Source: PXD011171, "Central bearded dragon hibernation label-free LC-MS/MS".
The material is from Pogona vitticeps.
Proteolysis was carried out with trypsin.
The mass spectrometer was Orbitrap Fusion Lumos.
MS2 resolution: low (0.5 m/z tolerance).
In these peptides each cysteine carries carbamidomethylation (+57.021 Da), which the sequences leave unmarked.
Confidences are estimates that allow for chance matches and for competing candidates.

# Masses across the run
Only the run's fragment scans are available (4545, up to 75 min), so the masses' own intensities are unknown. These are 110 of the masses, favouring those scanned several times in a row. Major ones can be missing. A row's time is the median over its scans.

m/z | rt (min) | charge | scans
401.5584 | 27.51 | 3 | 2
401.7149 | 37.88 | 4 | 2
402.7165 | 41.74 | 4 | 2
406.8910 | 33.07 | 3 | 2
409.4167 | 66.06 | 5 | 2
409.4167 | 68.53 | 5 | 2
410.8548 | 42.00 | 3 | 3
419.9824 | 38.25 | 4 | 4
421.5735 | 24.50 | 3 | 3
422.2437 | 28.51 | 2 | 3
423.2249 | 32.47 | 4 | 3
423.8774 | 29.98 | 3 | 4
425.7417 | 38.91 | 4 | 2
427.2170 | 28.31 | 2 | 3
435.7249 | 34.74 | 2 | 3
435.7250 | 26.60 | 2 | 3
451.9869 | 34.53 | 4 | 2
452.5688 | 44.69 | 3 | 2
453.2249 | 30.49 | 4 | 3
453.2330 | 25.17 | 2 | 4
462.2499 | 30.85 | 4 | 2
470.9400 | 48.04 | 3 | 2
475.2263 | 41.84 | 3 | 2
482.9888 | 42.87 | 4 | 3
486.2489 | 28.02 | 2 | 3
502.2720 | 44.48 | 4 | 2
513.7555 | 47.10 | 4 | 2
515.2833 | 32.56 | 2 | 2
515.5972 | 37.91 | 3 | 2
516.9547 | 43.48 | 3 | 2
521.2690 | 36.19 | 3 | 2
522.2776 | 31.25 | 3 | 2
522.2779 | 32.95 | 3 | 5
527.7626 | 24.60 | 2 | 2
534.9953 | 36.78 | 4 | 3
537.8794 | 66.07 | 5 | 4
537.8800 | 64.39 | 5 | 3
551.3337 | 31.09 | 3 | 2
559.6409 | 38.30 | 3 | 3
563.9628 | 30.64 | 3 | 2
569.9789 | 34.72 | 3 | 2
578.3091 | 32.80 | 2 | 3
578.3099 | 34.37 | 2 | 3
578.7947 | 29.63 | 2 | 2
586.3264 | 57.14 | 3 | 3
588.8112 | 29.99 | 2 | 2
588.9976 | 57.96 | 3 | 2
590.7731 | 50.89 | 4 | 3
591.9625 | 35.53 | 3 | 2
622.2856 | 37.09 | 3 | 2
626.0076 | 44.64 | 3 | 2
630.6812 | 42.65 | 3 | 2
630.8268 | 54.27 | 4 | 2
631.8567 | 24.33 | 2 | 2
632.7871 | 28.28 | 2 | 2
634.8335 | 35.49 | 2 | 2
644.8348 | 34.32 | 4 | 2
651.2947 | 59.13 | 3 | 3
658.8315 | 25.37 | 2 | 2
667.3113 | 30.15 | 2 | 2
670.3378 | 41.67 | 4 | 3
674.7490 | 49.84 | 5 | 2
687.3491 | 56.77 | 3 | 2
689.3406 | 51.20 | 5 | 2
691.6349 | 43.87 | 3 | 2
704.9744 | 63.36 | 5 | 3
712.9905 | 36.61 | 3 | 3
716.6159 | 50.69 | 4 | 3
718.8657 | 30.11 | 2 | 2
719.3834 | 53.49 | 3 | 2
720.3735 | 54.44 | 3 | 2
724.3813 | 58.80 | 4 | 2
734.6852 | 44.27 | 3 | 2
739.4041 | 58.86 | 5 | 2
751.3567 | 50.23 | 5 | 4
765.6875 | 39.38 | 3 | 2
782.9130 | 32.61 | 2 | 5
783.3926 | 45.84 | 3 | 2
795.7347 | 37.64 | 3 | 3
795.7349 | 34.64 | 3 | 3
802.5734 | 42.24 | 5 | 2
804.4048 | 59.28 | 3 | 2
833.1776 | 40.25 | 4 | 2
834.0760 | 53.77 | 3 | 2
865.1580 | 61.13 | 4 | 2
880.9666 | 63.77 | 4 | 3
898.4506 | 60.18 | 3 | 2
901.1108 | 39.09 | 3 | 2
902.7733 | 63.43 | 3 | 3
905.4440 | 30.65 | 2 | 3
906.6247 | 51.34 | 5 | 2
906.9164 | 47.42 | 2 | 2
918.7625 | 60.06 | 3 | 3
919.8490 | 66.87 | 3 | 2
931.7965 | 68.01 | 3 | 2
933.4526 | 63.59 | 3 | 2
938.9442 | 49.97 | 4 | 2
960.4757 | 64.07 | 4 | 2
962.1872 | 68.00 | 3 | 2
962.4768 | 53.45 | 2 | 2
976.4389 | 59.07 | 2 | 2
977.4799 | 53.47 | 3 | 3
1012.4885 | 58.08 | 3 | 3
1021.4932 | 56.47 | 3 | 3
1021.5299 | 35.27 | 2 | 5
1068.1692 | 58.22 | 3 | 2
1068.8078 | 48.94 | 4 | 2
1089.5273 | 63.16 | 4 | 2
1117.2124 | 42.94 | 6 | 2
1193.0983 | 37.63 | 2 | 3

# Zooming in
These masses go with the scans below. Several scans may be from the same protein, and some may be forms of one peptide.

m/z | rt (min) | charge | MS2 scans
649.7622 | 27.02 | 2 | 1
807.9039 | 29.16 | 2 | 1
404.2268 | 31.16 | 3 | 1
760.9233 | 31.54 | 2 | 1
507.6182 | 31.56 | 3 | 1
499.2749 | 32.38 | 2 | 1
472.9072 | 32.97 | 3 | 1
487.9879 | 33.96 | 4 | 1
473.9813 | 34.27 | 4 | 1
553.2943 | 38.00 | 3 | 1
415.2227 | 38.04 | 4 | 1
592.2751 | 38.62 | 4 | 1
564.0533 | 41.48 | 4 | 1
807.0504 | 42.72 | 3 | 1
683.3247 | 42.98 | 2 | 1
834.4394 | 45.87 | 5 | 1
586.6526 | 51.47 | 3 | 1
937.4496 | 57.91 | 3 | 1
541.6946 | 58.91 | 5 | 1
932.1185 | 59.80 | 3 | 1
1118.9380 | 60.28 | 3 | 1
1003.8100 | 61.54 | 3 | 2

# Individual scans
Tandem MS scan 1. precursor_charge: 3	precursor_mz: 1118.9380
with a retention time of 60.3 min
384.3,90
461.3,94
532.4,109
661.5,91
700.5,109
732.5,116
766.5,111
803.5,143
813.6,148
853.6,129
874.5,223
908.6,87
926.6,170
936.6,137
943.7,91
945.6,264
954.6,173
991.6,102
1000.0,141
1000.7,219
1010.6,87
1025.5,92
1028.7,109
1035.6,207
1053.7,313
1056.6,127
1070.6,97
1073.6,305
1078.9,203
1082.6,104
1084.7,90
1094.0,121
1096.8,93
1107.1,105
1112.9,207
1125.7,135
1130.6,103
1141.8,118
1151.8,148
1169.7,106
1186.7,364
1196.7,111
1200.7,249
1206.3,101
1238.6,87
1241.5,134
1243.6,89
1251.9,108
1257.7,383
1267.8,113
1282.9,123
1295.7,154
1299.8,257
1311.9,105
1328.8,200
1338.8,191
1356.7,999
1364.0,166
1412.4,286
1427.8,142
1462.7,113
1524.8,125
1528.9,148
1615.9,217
Leading candidate: ILSDVTHSTVFGVPASKSTQLLQAAAAEASLNK
Reliability: very high
Explained peaks: 461.3 y4 | 532.4 y5 | 661.5 y6 | 732.5 y7 | 766.5 b7 | 803.5 y8 | 853.6 b8 | 874.5 y9 | 936.6 b9-H2O | 945.6 y10 | 954.6 b9 | 1000.0 y20++ | 1028.7 b20++ | 1035.6 b10-H2O | 1053.7 b10 | 1056.6 y11-NH3 | 1070.6 b32+++ | 1073.6 y11 | 1141.8 b22++ | 1151.8 y23++ | 1169.7 y12-NH3 | 1186.7 y12 | 1196.7 b23-H2O++ | 1200.7 b11 | 1241.5 b24++ | 1251.9 y25++ | 1257.7 b12 | 1267.8 b25-H2O++ | 1299.8 y13 | 1328.8 a13 | 1338.8 b13-H2O or b27-H2O++ | 1356.7 b13 | 1364.0 y27++ | 1412.4 b28++ | 1427.8 y14 | 1524.8 b15 | 1528.9 y15 | 1615.9 y16

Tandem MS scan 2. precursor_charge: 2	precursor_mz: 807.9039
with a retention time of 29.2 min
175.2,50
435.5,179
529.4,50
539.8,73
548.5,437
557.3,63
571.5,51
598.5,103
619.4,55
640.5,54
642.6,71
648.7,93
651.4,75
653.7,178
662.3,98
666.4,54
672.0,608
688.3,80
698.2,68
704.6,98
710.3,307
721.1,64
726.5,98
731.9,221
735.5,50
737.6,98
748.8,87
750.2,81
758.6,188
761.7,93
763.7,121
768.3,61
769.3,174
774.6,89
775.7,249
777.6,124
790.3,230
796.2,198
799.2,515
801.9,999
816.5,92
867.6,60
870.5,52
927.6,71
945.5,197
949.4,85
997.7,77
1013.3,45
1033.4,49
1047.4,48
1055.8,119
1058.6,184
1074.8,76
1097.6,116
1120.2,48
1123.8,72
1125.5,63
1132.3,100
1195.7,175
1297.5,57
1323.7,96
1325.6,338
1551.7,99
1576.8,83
Leading candidate: YQQHLEQKEQQR
Reliability: very high
Explained peaks: 175.2 y1 | 529.4 a4 | 557.3 b4 | 598.5 y9++ | 662.3 y10++ | 688.3 y5 | 721.1 b11++ | 726.5 y11++ | 799.2 parent-H2O++ | 816.5 y6 | 945.5 y7 | 1058.6 y8 | 1195.7 y9 | 1323.7 y10

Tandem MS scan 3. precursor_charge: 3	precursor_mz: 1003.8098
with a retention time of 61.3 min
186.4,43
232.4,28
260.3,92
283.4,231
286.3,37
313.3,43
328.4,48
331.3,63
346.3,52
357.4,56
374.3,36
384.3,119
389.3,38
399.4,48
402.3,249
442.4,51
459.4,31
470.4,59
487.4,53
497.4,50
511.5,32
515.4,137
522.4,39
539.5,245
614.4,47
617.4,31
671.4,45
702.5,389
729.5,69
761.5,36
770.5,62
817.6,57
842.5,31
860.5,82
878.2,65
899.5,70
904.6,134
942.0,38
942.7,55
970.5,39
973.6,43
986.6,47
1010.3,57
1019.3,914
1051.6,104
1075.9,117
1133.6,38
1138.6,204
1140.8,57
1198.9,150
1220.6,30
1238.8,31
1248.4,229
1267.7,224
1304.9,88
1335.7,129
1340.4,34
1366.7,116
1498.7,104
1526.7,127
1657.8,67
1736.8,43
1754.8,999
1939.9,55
Leading candidate: SGDAAIVDMIPGKPMCVESFSDYPPLGR
Reliability: very high
Explained peaks: 232.4 y2 | 260.3 b3 | 328.4 y3-NH3 | 331.3 b4 | 374.3 a5 | 384.3 b5-H2O | 402.3 b5 | 442.4 y4 | 497.4 b6-H2O | 515.4 b6 | 522.4 y5-NH3 | 539.5 y5 | 614.4 b7 | 702.5 y6 | 729.5 b8 | 817.6 y7 | 842.5 b9-H2O | 860.5 b9 | 878.2 y15++ | 904.6 y8 | 942.0 y16++ | 973.6 b10 | 1010.3 y18-H2O++ | 1019.3 y18++ | 1051.6 y9 | 1075.9 y19++ | 1138.6 y10 | 1198.9 y21++ | 1238.8 b13-NH3 | 1248.4 y22++ | 1267.7 y11 | 1304.9 y23++ | 1340.4 y24++ | 1366.7 y12 | 1526.7 y13 | 1657.8 y14 | 1754.8 y15

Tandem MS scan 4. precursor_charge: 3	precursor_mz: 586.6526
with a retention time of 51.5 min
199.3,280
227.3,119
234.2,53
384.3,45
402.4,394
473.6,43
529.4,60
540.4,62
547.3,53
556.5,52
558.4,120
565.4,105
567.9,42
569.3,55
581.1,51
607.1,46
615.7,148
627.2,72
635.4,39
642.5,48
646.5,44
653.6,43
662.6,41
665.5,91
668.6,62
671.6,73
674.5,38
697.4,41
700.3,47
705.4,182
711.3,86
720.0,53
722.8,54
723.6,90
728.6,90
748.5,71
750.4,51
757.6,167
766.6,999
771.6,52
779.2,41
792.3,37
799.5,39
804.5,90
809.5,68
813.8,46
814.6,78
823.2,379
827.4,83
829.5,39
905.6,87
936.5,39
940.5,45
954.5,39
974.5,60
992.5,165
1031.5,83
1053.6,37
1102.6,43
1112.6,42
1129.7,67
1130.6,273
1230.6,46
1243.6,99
Against scan 1, the neutral mass is about 1596.86 Da lighter. Shared peaks include that scan's b9 and b10. Shifted by that mass, divided by the ion's charge: scan 1's y27++ to 565.4 (y11++ here).
Leading candidate: ILSDVTHSTVFGVPASK
Reliability: very high
Explained peaks: 199.3 a2 | 227.3 b2 | 234.2 y2 | 402.4 y4 | 540.4 y6-H2O | 558.4 y6 | 565.4 y11++ | 615.7 y12++ | 665.5 y13++ | 705.4 y7 | 748.5 b7-H2O | 757.6 y15-H2O++ | 766.6 y15++ | 804.5 y8 | 823.2 y16++ | 905.6 y9 | 936.5 b9-H2O | 954.5 b9 | 992.5 y10 | 1053.6 b10 | 1129.7 y11

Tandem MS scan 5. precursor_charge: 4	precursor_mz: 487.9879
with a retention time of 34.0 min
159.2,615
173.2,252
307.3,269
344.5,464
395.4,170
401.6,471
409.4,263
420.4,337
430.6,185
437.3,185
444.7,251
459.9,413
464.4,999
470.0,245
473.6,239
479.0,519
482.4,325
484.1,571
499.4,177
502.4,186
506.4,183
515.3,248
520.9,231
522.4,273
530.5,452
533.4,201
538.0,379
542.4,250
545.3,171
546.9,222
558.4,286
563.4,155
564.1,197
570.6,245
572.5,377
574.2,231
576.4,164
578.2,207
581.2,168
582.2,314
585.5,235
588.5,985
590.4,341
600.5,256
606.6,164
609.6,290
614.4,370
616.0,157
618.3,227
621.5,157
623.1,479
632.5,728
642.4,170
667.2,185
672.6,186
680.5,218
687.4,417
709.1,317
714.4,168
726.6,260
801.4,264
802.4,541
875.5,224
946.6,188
Leading candidate: SVSSHGSSHHASTPGLLCK
Reliability: very high
Explained peaks: 159.2 a2 | 307.3 y2 | 344.5 y6++ | 420.4 y3 | 502.4 b10++ | 530.5 y15+++ | 533.4 y4 | 538.0 b11++ | 542.4 y10++ | 572.5 b12-H2O++ or y5-H2O | 588.5 y17+++ | 590.4 y5 | 623.1 b13-H2O++ | 642.4 b7 | 680.5 b14++ | 687.4 y6 | 709.1 b15++ | 726.6 y14++ | 875.5 y8 | 946.6 y9

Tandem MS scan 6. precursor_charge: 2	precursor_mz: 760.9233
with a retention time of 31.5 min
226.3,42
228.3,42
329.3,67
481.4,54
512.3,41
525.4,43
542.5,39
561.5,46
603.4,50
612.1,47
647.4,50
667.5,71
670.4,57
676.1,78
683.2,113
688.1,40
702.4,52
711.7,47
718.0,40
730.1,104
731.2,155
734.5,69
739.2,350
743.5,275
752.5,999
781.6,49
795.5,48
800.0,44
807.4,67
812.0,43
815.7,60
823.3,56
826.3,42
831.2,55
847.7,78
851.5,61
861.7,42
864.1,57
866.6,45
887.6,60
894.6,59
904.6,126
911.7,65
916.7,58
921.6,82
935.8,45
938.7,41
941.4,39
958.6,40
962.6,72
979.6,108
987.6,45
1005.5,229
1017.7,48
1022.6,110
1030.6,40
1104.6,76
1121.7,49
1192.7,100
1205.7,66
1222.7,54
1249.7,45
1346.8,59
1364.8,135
Leading candidate: GLGATVTGGHKGRGPR
Reliability: very high
Explained peaks: 228.3 b3 | 329.3 y3 | 561.5 y11++ | 612.1 y12++ | 647.4 y13++ | 670.4 y6 | 807.4 y7 | 851.5 b10 | 904.6 y9-NH3 | 921.6 y9 | 962.6 b11-NH3 | 979.6 b11 | 1005.5 y10-NH3 | 1022.6 y10 | 1104.6 y11-NH3 | 1121.7 y11 | 1192.7 b13 | 1205.7 y12-NH3 | 1222.7 y12 | 1249.7 b14 | 1346.8 b15

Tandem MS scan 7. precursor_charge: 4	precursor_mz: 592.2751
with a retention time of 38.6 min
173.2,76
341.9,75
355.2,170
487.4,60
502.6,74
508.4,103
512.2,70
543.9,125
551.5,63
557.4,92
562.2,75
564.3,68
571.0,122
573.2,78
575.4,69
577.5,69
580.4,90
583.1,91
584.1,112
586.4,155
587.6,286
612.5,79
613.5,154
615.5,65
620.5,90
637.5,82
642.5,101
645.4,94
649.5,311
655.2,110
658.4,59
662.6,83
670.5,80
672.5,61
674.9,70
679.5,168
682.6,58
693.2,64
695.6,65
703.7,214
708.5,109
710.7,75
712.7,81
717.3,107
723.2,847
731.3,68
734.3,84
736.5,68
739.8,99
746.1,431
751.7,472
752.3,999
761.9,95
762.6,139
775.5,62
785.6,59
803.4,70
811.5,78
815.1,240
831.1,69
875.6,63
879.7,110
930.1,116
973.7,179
Leading candidate: ISGYSTEHSQSSSMSDLTHRR
Reliability: high
Explained peaks: 173.2 a2 | 341.9 y5++ | 508.4 y8++ or b5 | 543.9 y14+++ | 580.4 b11-H2O++ | 620.5 y16+++ | 649.5 y17+++ | 679.5 b19+++ | 682.6 y5 | 746.1 y13++ | 751.7 y20+++ | 785.6 b15++ | 815.1 y14++ | 875.6 b8 | 879.7 y15++ | 930.1 y16++ | 973.7 y17++

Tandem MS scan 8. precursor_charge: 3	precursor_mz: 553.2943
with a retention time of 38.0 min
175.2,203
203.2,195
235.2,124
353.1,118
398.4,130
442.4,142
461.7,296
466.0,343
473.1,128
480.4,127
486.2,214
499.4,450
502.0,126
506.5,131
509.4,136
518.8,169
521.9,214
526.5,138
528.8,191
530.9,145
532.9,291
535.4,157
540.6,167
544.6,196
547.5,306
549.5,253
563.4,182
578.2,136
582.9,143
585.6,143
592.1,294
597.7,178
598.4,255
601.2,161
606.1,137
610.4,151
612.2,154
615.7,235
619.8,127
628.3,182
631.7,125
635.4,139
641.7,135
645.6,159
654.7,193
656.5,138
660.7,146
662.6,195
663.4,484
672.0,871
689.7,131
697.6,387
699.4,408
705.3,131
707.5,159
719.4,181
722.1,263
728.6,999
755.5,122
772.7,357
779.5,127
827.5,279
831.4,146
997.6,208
Leading candidate: TTICGKGLGATVTGGHK
Reliability: very high
Explained peaks: 175.2 a2 | 203.2 b2 | 398.4 y4 | 480.4 b10++ | 499.4 y5 or y11++ | 521.9 b11-H2O++ | 530.9 b11++ | 547.5 parent-H2O+++ | 563.4 y12++ | 592.1 y13++ | 598.4 y6 | 672.0 y14++ | 699.4 y7 | 728.6 y15++ | 827.5 y9 | 831.4 b8 | 997.6 y11

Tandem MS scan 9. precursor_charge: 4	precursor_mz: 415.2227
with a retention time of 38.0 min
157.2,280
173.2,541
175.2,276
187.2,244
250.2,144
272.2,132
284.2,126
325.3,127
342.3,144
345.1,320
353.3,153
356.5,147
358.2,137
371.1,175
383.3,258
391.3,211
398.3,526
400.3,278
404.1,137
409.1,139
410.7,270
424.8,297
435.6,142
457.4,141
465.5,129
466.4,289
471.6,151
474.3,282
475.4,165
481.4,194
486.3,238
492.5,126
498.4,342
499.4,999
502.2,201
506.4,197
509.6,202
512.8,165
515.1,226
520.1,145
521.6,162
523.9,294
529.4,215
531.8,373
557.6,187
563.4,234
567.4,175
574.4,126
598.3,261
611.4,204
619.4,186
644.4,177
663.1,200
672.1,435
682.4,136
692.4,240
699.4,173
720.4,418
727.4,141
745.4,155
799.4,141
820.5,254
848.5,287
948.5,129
The same neutral mass as scan 8, in a different charge state and at about the same time. Shared peaks include that scan's y4, y6, y7, y12++ and y14++.
Leading candidate: TTICGKGLGATVTGGHK
Reliability: very high
Explained peaks: 175.2 a2 | 284.2 y2 | 398.3 y4 | 499.4 y5 | 563.4 y12++ | 598.3 y6 | 644.4 b6-NH3 | 672.1 y14++ | 682.4 y7-NH3 | 699.4 y7

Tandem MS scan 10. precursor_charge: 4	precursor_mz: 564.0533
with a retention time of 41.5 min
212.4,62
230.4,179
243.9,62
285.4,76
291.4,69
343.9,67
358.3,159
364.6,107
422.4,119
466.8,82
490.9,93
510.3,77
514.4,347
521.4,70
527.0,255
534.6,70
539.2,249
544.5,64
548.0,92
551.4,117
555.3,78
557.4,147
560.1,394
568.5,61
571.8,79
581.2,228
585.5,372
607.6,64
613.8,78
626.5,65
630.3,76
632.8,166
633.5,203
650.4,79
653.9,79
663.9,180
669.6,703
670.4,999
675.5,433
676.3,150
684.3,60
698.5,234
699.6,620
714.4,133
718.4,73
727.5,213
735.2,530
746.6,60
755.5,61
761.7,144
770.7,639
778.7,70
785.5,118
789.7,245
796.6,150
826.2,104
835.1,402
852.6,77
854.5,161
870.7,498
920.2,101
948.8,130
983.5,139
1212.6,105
Leading candidate: no peptide assigned

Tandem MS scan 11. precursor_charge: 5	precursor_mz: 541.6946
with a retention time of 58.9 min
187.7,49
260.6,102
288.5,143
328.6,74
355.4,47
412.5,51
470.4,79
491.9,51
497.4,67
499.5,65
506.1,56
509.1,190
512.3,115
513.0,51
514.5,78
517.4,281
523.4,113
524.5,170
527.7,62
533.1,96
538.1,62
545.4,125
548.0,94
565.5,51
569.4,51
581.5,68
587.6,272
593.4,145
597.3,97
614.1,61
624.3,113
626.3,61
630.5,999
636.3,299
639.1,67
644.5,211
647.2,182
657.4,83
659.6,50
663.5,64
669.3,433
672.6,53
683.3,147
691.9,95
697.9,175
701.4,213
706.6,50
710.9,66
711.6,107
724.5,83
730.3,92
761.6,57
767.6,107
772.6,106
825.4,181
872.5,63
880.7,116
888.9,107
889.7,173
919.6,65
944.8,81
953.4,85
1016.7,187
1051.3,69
Leading candidate: no confident match

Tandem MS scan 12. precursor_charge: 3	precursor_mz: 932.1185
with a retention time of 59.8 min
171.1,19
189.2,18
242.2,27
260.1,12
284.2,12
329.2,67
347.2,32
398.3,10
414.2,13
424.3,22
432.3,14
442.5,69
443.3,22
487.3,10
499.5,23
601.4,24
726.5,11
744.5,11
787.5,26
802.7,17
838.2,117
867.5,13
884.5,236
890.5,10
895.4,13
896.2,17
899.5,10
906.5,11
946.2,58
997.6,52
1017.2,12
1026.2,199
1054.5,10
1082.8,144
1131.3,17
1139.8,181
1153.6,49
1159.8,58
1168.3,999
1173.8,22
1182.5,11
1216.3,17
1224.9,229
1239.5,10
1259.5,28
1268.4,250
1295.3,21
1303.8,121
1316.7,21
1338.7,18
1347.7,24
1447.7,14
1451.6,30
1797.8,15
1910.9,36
Leading candidate: TSASIGNLCTDARMYGVLPWNASPGR
Reliability: very high
Explained peaks: 189.2 b2 | 242.2 b3-H2O | 260.1 b3 | 347.2 b4 | 487.3 y5 | 601.4 y6 | 744.5 b8 | 787.5 y7 | 838.2 y15++ | 884.5 y8 | 946.2 y17++ | 997.6 y9 | 1026.2 y18++ | 1082.8 y19++ | 1139.8 y20++ | 1153.6 y11 | 1168.3 y21++ | 1224.9 y22++ or b23-H2O++ | 1268.4 y23++ | 1303.8 y24++ | 1316.7 y12 | 1347.7 b13 | 1910.9 b18

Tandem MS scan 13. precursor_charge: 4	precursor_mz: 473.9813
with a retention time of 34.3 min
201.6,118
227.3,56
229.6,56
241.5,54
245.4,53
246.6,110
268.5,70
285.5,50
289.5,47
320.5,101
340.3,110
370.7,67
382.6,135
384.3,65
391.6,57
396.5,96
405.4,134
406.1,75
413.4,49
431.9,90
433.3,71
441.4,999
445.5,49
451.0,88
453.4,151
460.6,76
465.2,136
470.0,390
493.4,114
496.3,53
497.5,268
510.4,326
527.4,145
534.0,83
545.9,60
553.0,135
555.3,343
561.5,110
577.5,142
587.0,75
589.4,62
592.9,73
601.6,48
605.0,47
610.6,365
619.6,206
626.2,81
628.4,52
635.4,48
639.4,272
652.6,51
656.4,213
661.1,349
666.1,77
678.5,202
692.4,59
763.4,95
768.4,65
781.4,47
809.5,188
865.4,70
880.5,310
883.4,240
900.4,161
Leading candidate: QRQGGEEDIAMTHGHKV
Reliability: very high
Explained peaks: 405.4 y7++ | 431.9 y8-H2O++ | 451.0 b8++ | 453.4 b4-NH3 | 497.5 y9++ | 510.4 b5-NH3 | 527.4 b5 | 534.0 b10-H2O++ | 555.3 y10++ | 577.5 y5 | 610.6 y11-H2O++ | 619.6 y11++ | 628.4 a6 | 639.4 b6-NH3 | 656.4 b6 | 678.5 y6 | 768.4 b7-NH3 | 809.5 y7 | 880.5 y8 | 883.4 y16++ or b8-NH3 | 900.4 b8

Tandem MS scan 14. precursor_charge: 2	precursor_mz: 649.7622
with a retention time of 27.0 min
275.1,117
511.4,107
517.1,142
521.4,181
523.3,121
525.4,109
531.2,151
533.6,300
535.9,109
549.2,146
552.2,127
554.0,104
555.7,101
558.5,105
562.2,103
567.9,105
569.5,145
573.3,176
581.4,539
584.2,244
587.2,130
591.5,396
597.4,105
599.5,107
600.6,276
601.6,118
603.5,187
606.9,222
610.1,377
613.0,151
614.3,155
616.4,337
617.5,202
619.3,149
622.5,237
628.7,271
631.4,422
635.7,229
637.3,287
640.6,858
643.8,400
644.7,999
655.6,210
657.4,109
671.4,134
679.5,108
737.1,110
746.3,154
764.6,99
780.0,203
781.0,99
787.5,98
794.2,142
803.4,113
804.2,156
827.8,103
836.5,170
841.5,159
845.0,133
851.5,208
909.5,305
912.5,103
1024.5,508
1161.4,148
Leading candidate: HHDDGSMSAEGR
Reliability: very high
Explained peaks: 275.1 b2 | 562.2 b5 | 581.4 y11++ | 631.4 b6-H2O | 640.6 parent-H2O++ | 794.2 y8 | 909.5 y9 | 1024.5 y10 | 1161.4 y11

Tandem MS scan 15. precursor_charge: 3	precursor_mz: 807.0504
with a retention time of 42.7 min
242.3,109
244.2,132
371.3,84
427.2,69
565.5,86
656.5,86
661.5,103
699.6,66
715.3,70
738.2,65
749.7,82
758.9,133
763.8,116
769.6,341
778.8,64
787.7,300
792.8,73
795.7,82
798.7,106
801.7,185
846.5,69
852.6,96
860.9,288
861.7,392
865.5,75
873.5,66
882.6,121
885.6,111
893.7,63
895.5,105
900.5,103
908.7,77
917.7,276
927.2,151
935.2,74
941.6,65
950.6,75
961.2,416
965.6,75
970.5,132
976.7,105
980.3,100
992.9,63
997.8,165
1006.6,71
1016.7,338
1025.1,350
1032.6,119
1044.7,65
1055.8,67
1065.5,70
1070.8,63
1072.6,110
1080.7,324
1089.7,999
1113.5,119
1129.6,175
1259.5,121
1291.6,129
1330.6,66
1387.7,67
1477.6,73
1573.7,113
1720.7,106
Leading candidate: LKEQSIFGEQEDDEDRQQPK
Reliability: very high
Explained peaks: 242.3 b2 | 244.2 y2 | 371.3 b3 | 656.5 y5 | 699.6 b6 | 758.9 y12++ | 769.6 y19+++ | 787.7 y13++ | 846.5 b7 | 860.9 y14++ | 873.5 b15-H2O++ | 882.6 b15++ | 885.6 b8-H2O | 900.5 y7 | 908.7 y15-H2O++ | 917.7 y15++ | 961.2 y16++ | 1025.1 y17++ | 1032.6 b9 | 1080.7 y18-H2O++ | 1089.7 y18++ | 1113.5 y9-NH3 | 1259.5 y10 | 1387.7 y11 | 1573.7 y13 | 1720.7 y14

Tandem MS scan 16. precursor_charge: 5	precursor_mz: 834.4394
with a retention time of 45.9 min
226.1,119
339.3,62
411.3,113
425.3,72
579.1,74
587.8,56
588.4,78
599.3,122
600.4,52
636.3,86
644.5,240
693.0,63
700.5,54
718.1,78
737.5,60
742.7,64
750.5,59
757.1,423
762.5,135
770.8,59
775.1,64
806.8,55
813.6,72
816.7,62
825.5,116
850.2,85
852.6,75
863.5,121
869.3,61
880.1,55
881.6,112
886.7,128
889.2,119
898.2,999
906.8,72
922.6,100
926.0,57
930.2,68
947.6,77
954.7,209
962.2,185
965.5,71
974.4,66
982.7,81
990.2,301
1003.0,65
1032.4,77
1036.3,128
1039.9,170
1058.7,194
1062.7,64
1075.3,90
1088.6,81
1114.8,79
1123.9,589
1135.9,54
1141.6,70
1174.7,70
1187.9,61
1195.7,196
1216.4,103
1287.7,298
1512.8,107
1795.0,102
Leading candidate: APAGQPKPPAQMLPQPQGQPAVALPASTQDHPQAPPRHQK
Reliability: high
Explained peaks: 425.3 b5 | 587.8 b12++ | 644.5 b13++ | 693.0 b14++ | 757.1 b15++ | 762.5 y6 | 889.2 b18-H2O++ or y16-H2O++ | 898.2 b18++ or y16++ | 954.7 y17++ | 962.2 b19++ | 990.2 y18++ | 1039.9 y19++ | 1058.7 y9 | 1075.3 y20++ | 1114.8 y21-H2O++ | 1123.9 y21++ | 1141.6 y32+++ | 1174.7 b12 | 1195.7 y10 | 1216.4 y23++ or y34+++ | 1287.7 b13 | 1512.8 b15 | 1795.0 y16 or b18

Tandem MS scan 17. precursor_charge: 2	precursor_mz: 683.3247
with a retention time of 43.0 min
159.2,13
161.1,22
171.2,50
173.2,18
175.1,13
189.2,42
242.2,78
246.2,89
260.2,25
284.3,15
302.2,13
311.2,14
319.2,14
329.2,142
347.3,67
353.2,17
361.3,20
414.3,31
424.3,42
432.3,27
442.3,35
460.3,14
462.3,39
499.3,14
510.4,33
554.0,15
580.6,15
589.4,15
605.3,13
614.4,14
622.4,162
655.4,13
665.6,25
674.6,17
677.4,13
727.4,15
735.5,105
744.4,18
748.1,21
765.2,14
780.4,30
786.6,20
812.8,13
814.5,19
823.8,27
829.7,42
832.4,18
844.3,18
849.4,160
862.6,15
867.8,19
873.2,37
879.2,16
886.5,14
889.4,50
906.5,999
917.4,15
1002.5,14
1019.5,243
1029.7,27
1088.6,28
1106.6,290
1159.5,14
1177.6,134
Relative to scan 12, the neutral mass is about 1428.70 Da lighter. The peaks in common include scan 12's b2, b3 and b4.
Leading candidate: TSASIGNLCTDAR
Reliability: very high
Explained peaks: 161.1 a2 | 171.2 b2-H2O | 189.2 b2 | 242.2 b3-H2O | 246.2 y2 | 260.2 b3 | 329.2 b4-H2O | 347.3 b4 | 432.3 a5 | 442.3 b5-H2O | 462.3 y4 | 510.4 y9++ | 622.4 y5 | 735.5 y6 | 849.4 y7 | 889.4 y8-NH3 | 906.5 y8 | 1019.5 y9 | 1088.6 y10-H2O | 1106.6 y10 | 1177.6 y11

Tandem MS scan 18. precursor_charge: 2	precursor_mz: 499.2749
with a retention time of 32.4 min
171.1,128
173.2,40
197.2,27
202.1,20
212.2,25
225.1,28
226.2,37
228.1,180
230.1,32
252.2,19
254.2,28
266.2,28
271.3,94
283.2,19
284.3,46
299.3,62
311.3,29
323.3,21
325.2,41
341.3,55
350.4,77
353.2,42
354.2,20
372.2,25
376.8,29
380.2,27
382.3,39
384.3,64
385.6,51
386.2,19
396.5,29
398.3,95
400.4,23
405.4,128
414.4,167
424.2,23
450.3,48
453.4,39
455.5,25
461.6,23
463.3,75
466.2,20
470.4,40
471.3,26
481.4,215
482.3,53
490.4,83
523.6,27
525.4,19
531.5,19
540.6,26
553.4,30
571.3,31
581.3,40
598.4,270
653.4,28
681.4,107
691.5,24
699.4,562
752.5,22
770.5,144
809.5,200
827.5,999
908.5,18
Against scan 6, the neutral mass is about 523.30 Da lighter. Recurring here: scan 6's b3. Shifted by that mass: scan 6's y7 to 284.3 (y2 here), y9 to 398.3 (y4 here), y11 to 598.4 (y6 here), y12 to 699.4 (y7 here).
Leading candidate: GLGATVTGGHK
Reliability: very high
Explained peaks: 171.1 b2 | 228.1 b3 | 266.2 y2-H2O | 271.3 a4 | 284.3 y2 | 299.3 b4 | 323.3 y3-H2O | 341.3 y3 | 382.3 b5-H2O | 398.3 y4 | 400.4 b5 | 405.4 y9-H2O++ | 414.4 y9++ | 481.4 b6-H2O | 490.4 parent-H2O++ | 598.4 y6 | 681.4 y7-H2O | 699.4 y7 | 752.5 y8-H2O | 770.5 y8 | 809.5 y9-H2O | 827.5 y9

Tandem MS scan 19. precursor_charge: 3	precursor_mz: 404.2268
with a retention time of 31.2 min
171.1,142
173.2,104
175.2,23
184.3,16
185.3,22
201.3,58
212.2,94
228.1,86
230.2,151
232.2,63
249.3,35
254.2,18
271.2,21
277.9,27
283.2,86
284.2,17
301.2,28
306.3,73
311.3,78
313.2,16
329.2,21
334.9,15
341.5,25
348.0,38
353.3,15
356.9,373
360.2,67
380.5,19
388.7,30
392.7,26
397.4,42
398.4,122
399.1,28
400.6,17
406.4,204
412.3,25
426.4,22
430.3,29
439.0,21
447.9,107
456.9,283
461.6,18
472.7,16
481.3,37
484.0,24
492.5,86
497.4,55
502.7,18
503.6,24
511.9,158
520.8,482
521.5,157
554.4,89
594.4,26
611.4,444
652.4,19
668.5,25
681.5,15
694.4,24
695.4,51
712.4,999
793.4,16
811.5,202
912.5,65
Compared with scan 18, the neutral mass is about 213.12 Da heavier. The peaks in common include that scan's b2 and b3. Shifted by that mass: scan 18's y2 to 497.4 (y4 here), y3 to 554.4 (y5 here), y4 to 611.4 (y6 here), y6 to 811.5 (y8 here), y7 to 912.5 (y9 here).
Leading candidate: GLGATVTGGHKGR
Reliability: very high
Explained peaks: 171.1 b2 | 175.2 y1 | 228.1 b3 | 232.2 y2 | 249.3 y4++ | 306.3 y6++ | 329.2 b8++ | 356.9 y7++ | 360.2 y3 | 398.4 parent-H2O+++ | 406.4 y8++ | 426.4 b10++ | 447.9 y9-H2O++ | 456.9 y9++ | 492.5 y10++ | 497.4 y4 | 511.9 y11-H2O++ | 520.8 y11++ | 554.4 y5 | 594.4 y6-NH3 | 611.4 y6 | 694.4 y7-H2O | 695.4 y7-NH3 | 712.4 y7 | 811.5 y8 | 912.5 y9

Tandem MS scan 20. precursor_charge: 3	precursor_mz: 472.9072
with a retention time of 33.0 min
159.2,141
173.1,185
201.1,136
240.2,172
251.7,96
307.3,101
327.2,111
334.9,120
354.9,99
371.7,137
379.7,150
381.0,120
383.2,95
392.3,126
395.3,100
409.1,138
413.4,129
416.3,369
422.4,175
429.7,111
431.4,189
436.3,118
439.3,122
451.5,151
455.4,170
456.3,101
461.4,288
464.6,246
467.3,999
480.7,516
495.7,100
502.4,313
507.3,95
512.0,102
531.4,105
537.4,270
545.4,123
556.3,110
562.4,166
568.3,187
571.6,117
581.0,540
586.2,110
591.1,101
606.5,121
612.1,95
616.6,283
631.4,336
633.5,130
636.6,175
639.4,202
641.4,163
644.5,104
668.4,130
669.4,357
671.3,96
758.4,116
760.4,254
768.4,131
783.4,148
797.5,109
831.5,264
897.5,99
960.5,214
Leading candidate: QQSLEAEEAKQR
Reliability: very high
Explained peaks: 240.2 b2-NH3 | 327.2 b3-NH3 | 416.3 y7++ | 431.4 y3 | 467.3 parent-H2O+++ | 480.7 y8++ | 502.4 y4 | 537.4 y9++ | 568.3 b5-H2O | 581.0 y10++ | 631.4 y5 | 639.4 b6-H2O | 760.4 y6 | 768.4 b7-H2O | 831.5 y7 | 897.5 b8-H2O | 960.5 y8

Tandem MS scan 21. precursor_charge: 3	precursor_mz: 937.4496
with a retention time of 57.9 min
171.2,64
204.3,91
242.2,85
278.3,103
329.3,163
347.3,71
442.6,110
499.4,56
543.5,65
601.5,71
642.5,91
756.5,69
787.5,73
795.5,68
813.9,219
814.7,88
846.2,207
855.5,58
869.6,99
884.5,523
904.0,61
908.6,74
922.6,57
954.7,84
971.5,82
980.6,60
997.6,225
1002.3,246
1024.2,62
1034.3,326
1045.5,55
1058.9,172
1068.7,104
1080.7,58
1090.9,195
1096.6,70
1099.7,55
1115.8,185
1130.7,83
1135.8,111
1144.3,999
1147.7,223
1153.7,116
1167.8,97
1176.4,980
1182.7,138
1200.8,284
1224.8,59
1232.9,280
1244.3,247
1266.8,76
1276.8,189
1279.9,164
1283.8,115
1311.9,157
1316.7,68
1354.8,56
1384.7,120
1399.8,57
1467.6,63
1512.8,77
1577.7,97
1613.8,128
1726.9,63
Against scan 12, this peptide measures about 15.99 Da heavier. The peaks in common include that scan's b4, y6, y7, y8, y9, y11 and y12. Shifted by that mass, divided by the ion's charge: scan 12's y15++ to 846.2, y18++ to 1034.3, y19++ to 1090.9, y20++ to 1147.7, y21++ to 1176.4.
Leading candidate: TSASIGNLCTDARM(+15.99)YGVLPWNASPGR
Reliability: very high
Explained peaks: 171.2 b2-H2O | 242.2 b3-H2O | 329.3 y3 | 347.3 b4 | 601.5 y6 | 787.5 y7 | 846.2 y15++ | 884.5 y8 | 980.6 y9-NH3 | 997.6 y9 | 1034.3 y18++ | 1090.9 y19++ | 1096.6 y10 | 1147.7 y20++ | 1153.7 y11 | 1176.4 y21++ | 1232.9 y22++ or b23-H2O++ | 1311.9 y24++ | 1316.7 y12

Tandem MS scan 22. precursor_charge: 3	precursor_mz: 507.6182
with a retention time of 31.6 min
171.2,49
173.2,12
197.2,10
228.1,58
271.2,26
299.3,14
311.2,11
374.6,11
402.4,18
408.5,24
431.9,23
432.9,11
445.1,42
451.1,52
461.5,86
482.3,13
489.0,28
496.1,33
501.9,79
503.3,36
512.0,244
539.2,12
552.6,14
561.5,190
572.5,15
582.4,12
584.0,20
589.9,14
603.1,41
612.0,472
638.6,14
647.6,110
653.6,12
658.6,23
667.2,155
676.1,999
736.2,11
The same neutral mass as scan 6, at another charge and at about the same time. Recurring here: that scan's b3, y11++, y12++ and y13++.
Leading candidate: GLGATVTGGHKGRGPR
Reliability: very high
Explained peaks: 171.2 b2 | 228.1 b3 | 271.2 a4 | 408.5 y12+++ | 451.1 y14+++ | 461.5 y9++ | 501.9 parent-H2O+++ | 512.0 y10++ | 561.5 y11++ | 612.0 y12++ | 647.6 y13++ | 667.2 y14-H2O++ | 676.1 y14++

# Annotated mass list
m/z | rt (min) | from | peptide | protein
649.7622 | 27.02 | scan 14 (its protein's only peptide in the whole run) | HHDDGSMSAEGR | SPP1 (rests on one peptide)
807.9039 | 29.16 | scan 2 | YQQHLEQKEQQR | WDR47
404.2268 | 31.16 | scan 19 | GLGATVTGGHKGR | PLP1
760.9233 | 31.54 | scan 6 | GLGATVTGGHKGRGPR | PLP1
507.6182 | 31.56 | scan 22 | GLGATVTGGHKGRGPR | PLP1
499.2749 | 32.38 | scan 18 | GLGATVTGGHK | PLP1
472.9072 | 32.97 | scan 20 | QQSLEAEEAKQR | DBN1
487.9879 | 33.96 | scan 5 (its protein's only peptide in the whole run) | SVSSHGSSHHASTPGLLCK | MAP3K13 (rests on one peptide)
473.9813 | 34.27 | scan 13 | QRQGGEEDIAMTHGHKV | SEPT2
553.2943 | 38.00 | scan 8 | TTICGKGLGATVTGGHK | PLP1
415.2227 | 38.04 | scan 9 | TTICGKGLGATVTGGHK | PLP1
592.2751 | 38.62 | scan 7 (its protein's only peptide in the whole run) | ISGYSTEHSQSSSMSDLTHRR | EEIG1 (rests on one peptide)
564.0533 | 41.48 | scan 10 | unlabelled | -
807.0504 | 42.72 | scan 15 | LKEQSIFGEQEDDEDRQQPK | DBN1
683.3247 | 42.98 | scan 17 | TSASIGNLCTDAR | PLP1
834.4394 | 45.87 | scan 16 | APAGQPKPPAQMLPQPQGQPAVALPASTQDHPQAPPRHQK | AAK1
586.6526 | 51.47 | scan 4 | ILSDVTHSTVFGVPASK | AAK1
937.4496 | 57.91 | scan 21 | TSASIGNLCTDARM(+15.99)YGVLPWNASPGR | PLP1
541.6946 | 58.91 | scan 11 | unlabelled | -
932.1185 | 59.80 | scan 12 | TSASIGNLCTDARMYGVLPWNASPGR | PLP1
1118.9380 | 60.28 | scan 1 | ILSDVTHSTVFGVPASKSTQLLQAAAAEASLNK | AAK1
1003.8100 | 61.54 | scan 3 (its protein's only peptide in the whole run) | SGDAAIVDMIPGKPMCVESFSDYPPLGR | EEF1A1 (rests on one peptide)

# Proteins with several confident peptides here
- Scans 1, 4 and 16: 3 peptides of AP2-associated protein kinase 1 isoform X2 (AAK1, A0ABM5EP56). These scans cover residues 565-604 and 637-669 of its 963 residues.
- Scans 6, 8, 9, 12, 17, 18, 19, 21 and 22: 6 peptides of Myelin proteolipid protein isoform X1 (PLP1, A0ABM5EVG8). These scans cover residues 142-163 and 229-254 of its 313 residues.
- Scans 15 and 20: 2 peptides of Drebrin isoform X1 (DBN1, A0ABM5FKS5). These scans cover residues 239-270 of its 718 residues.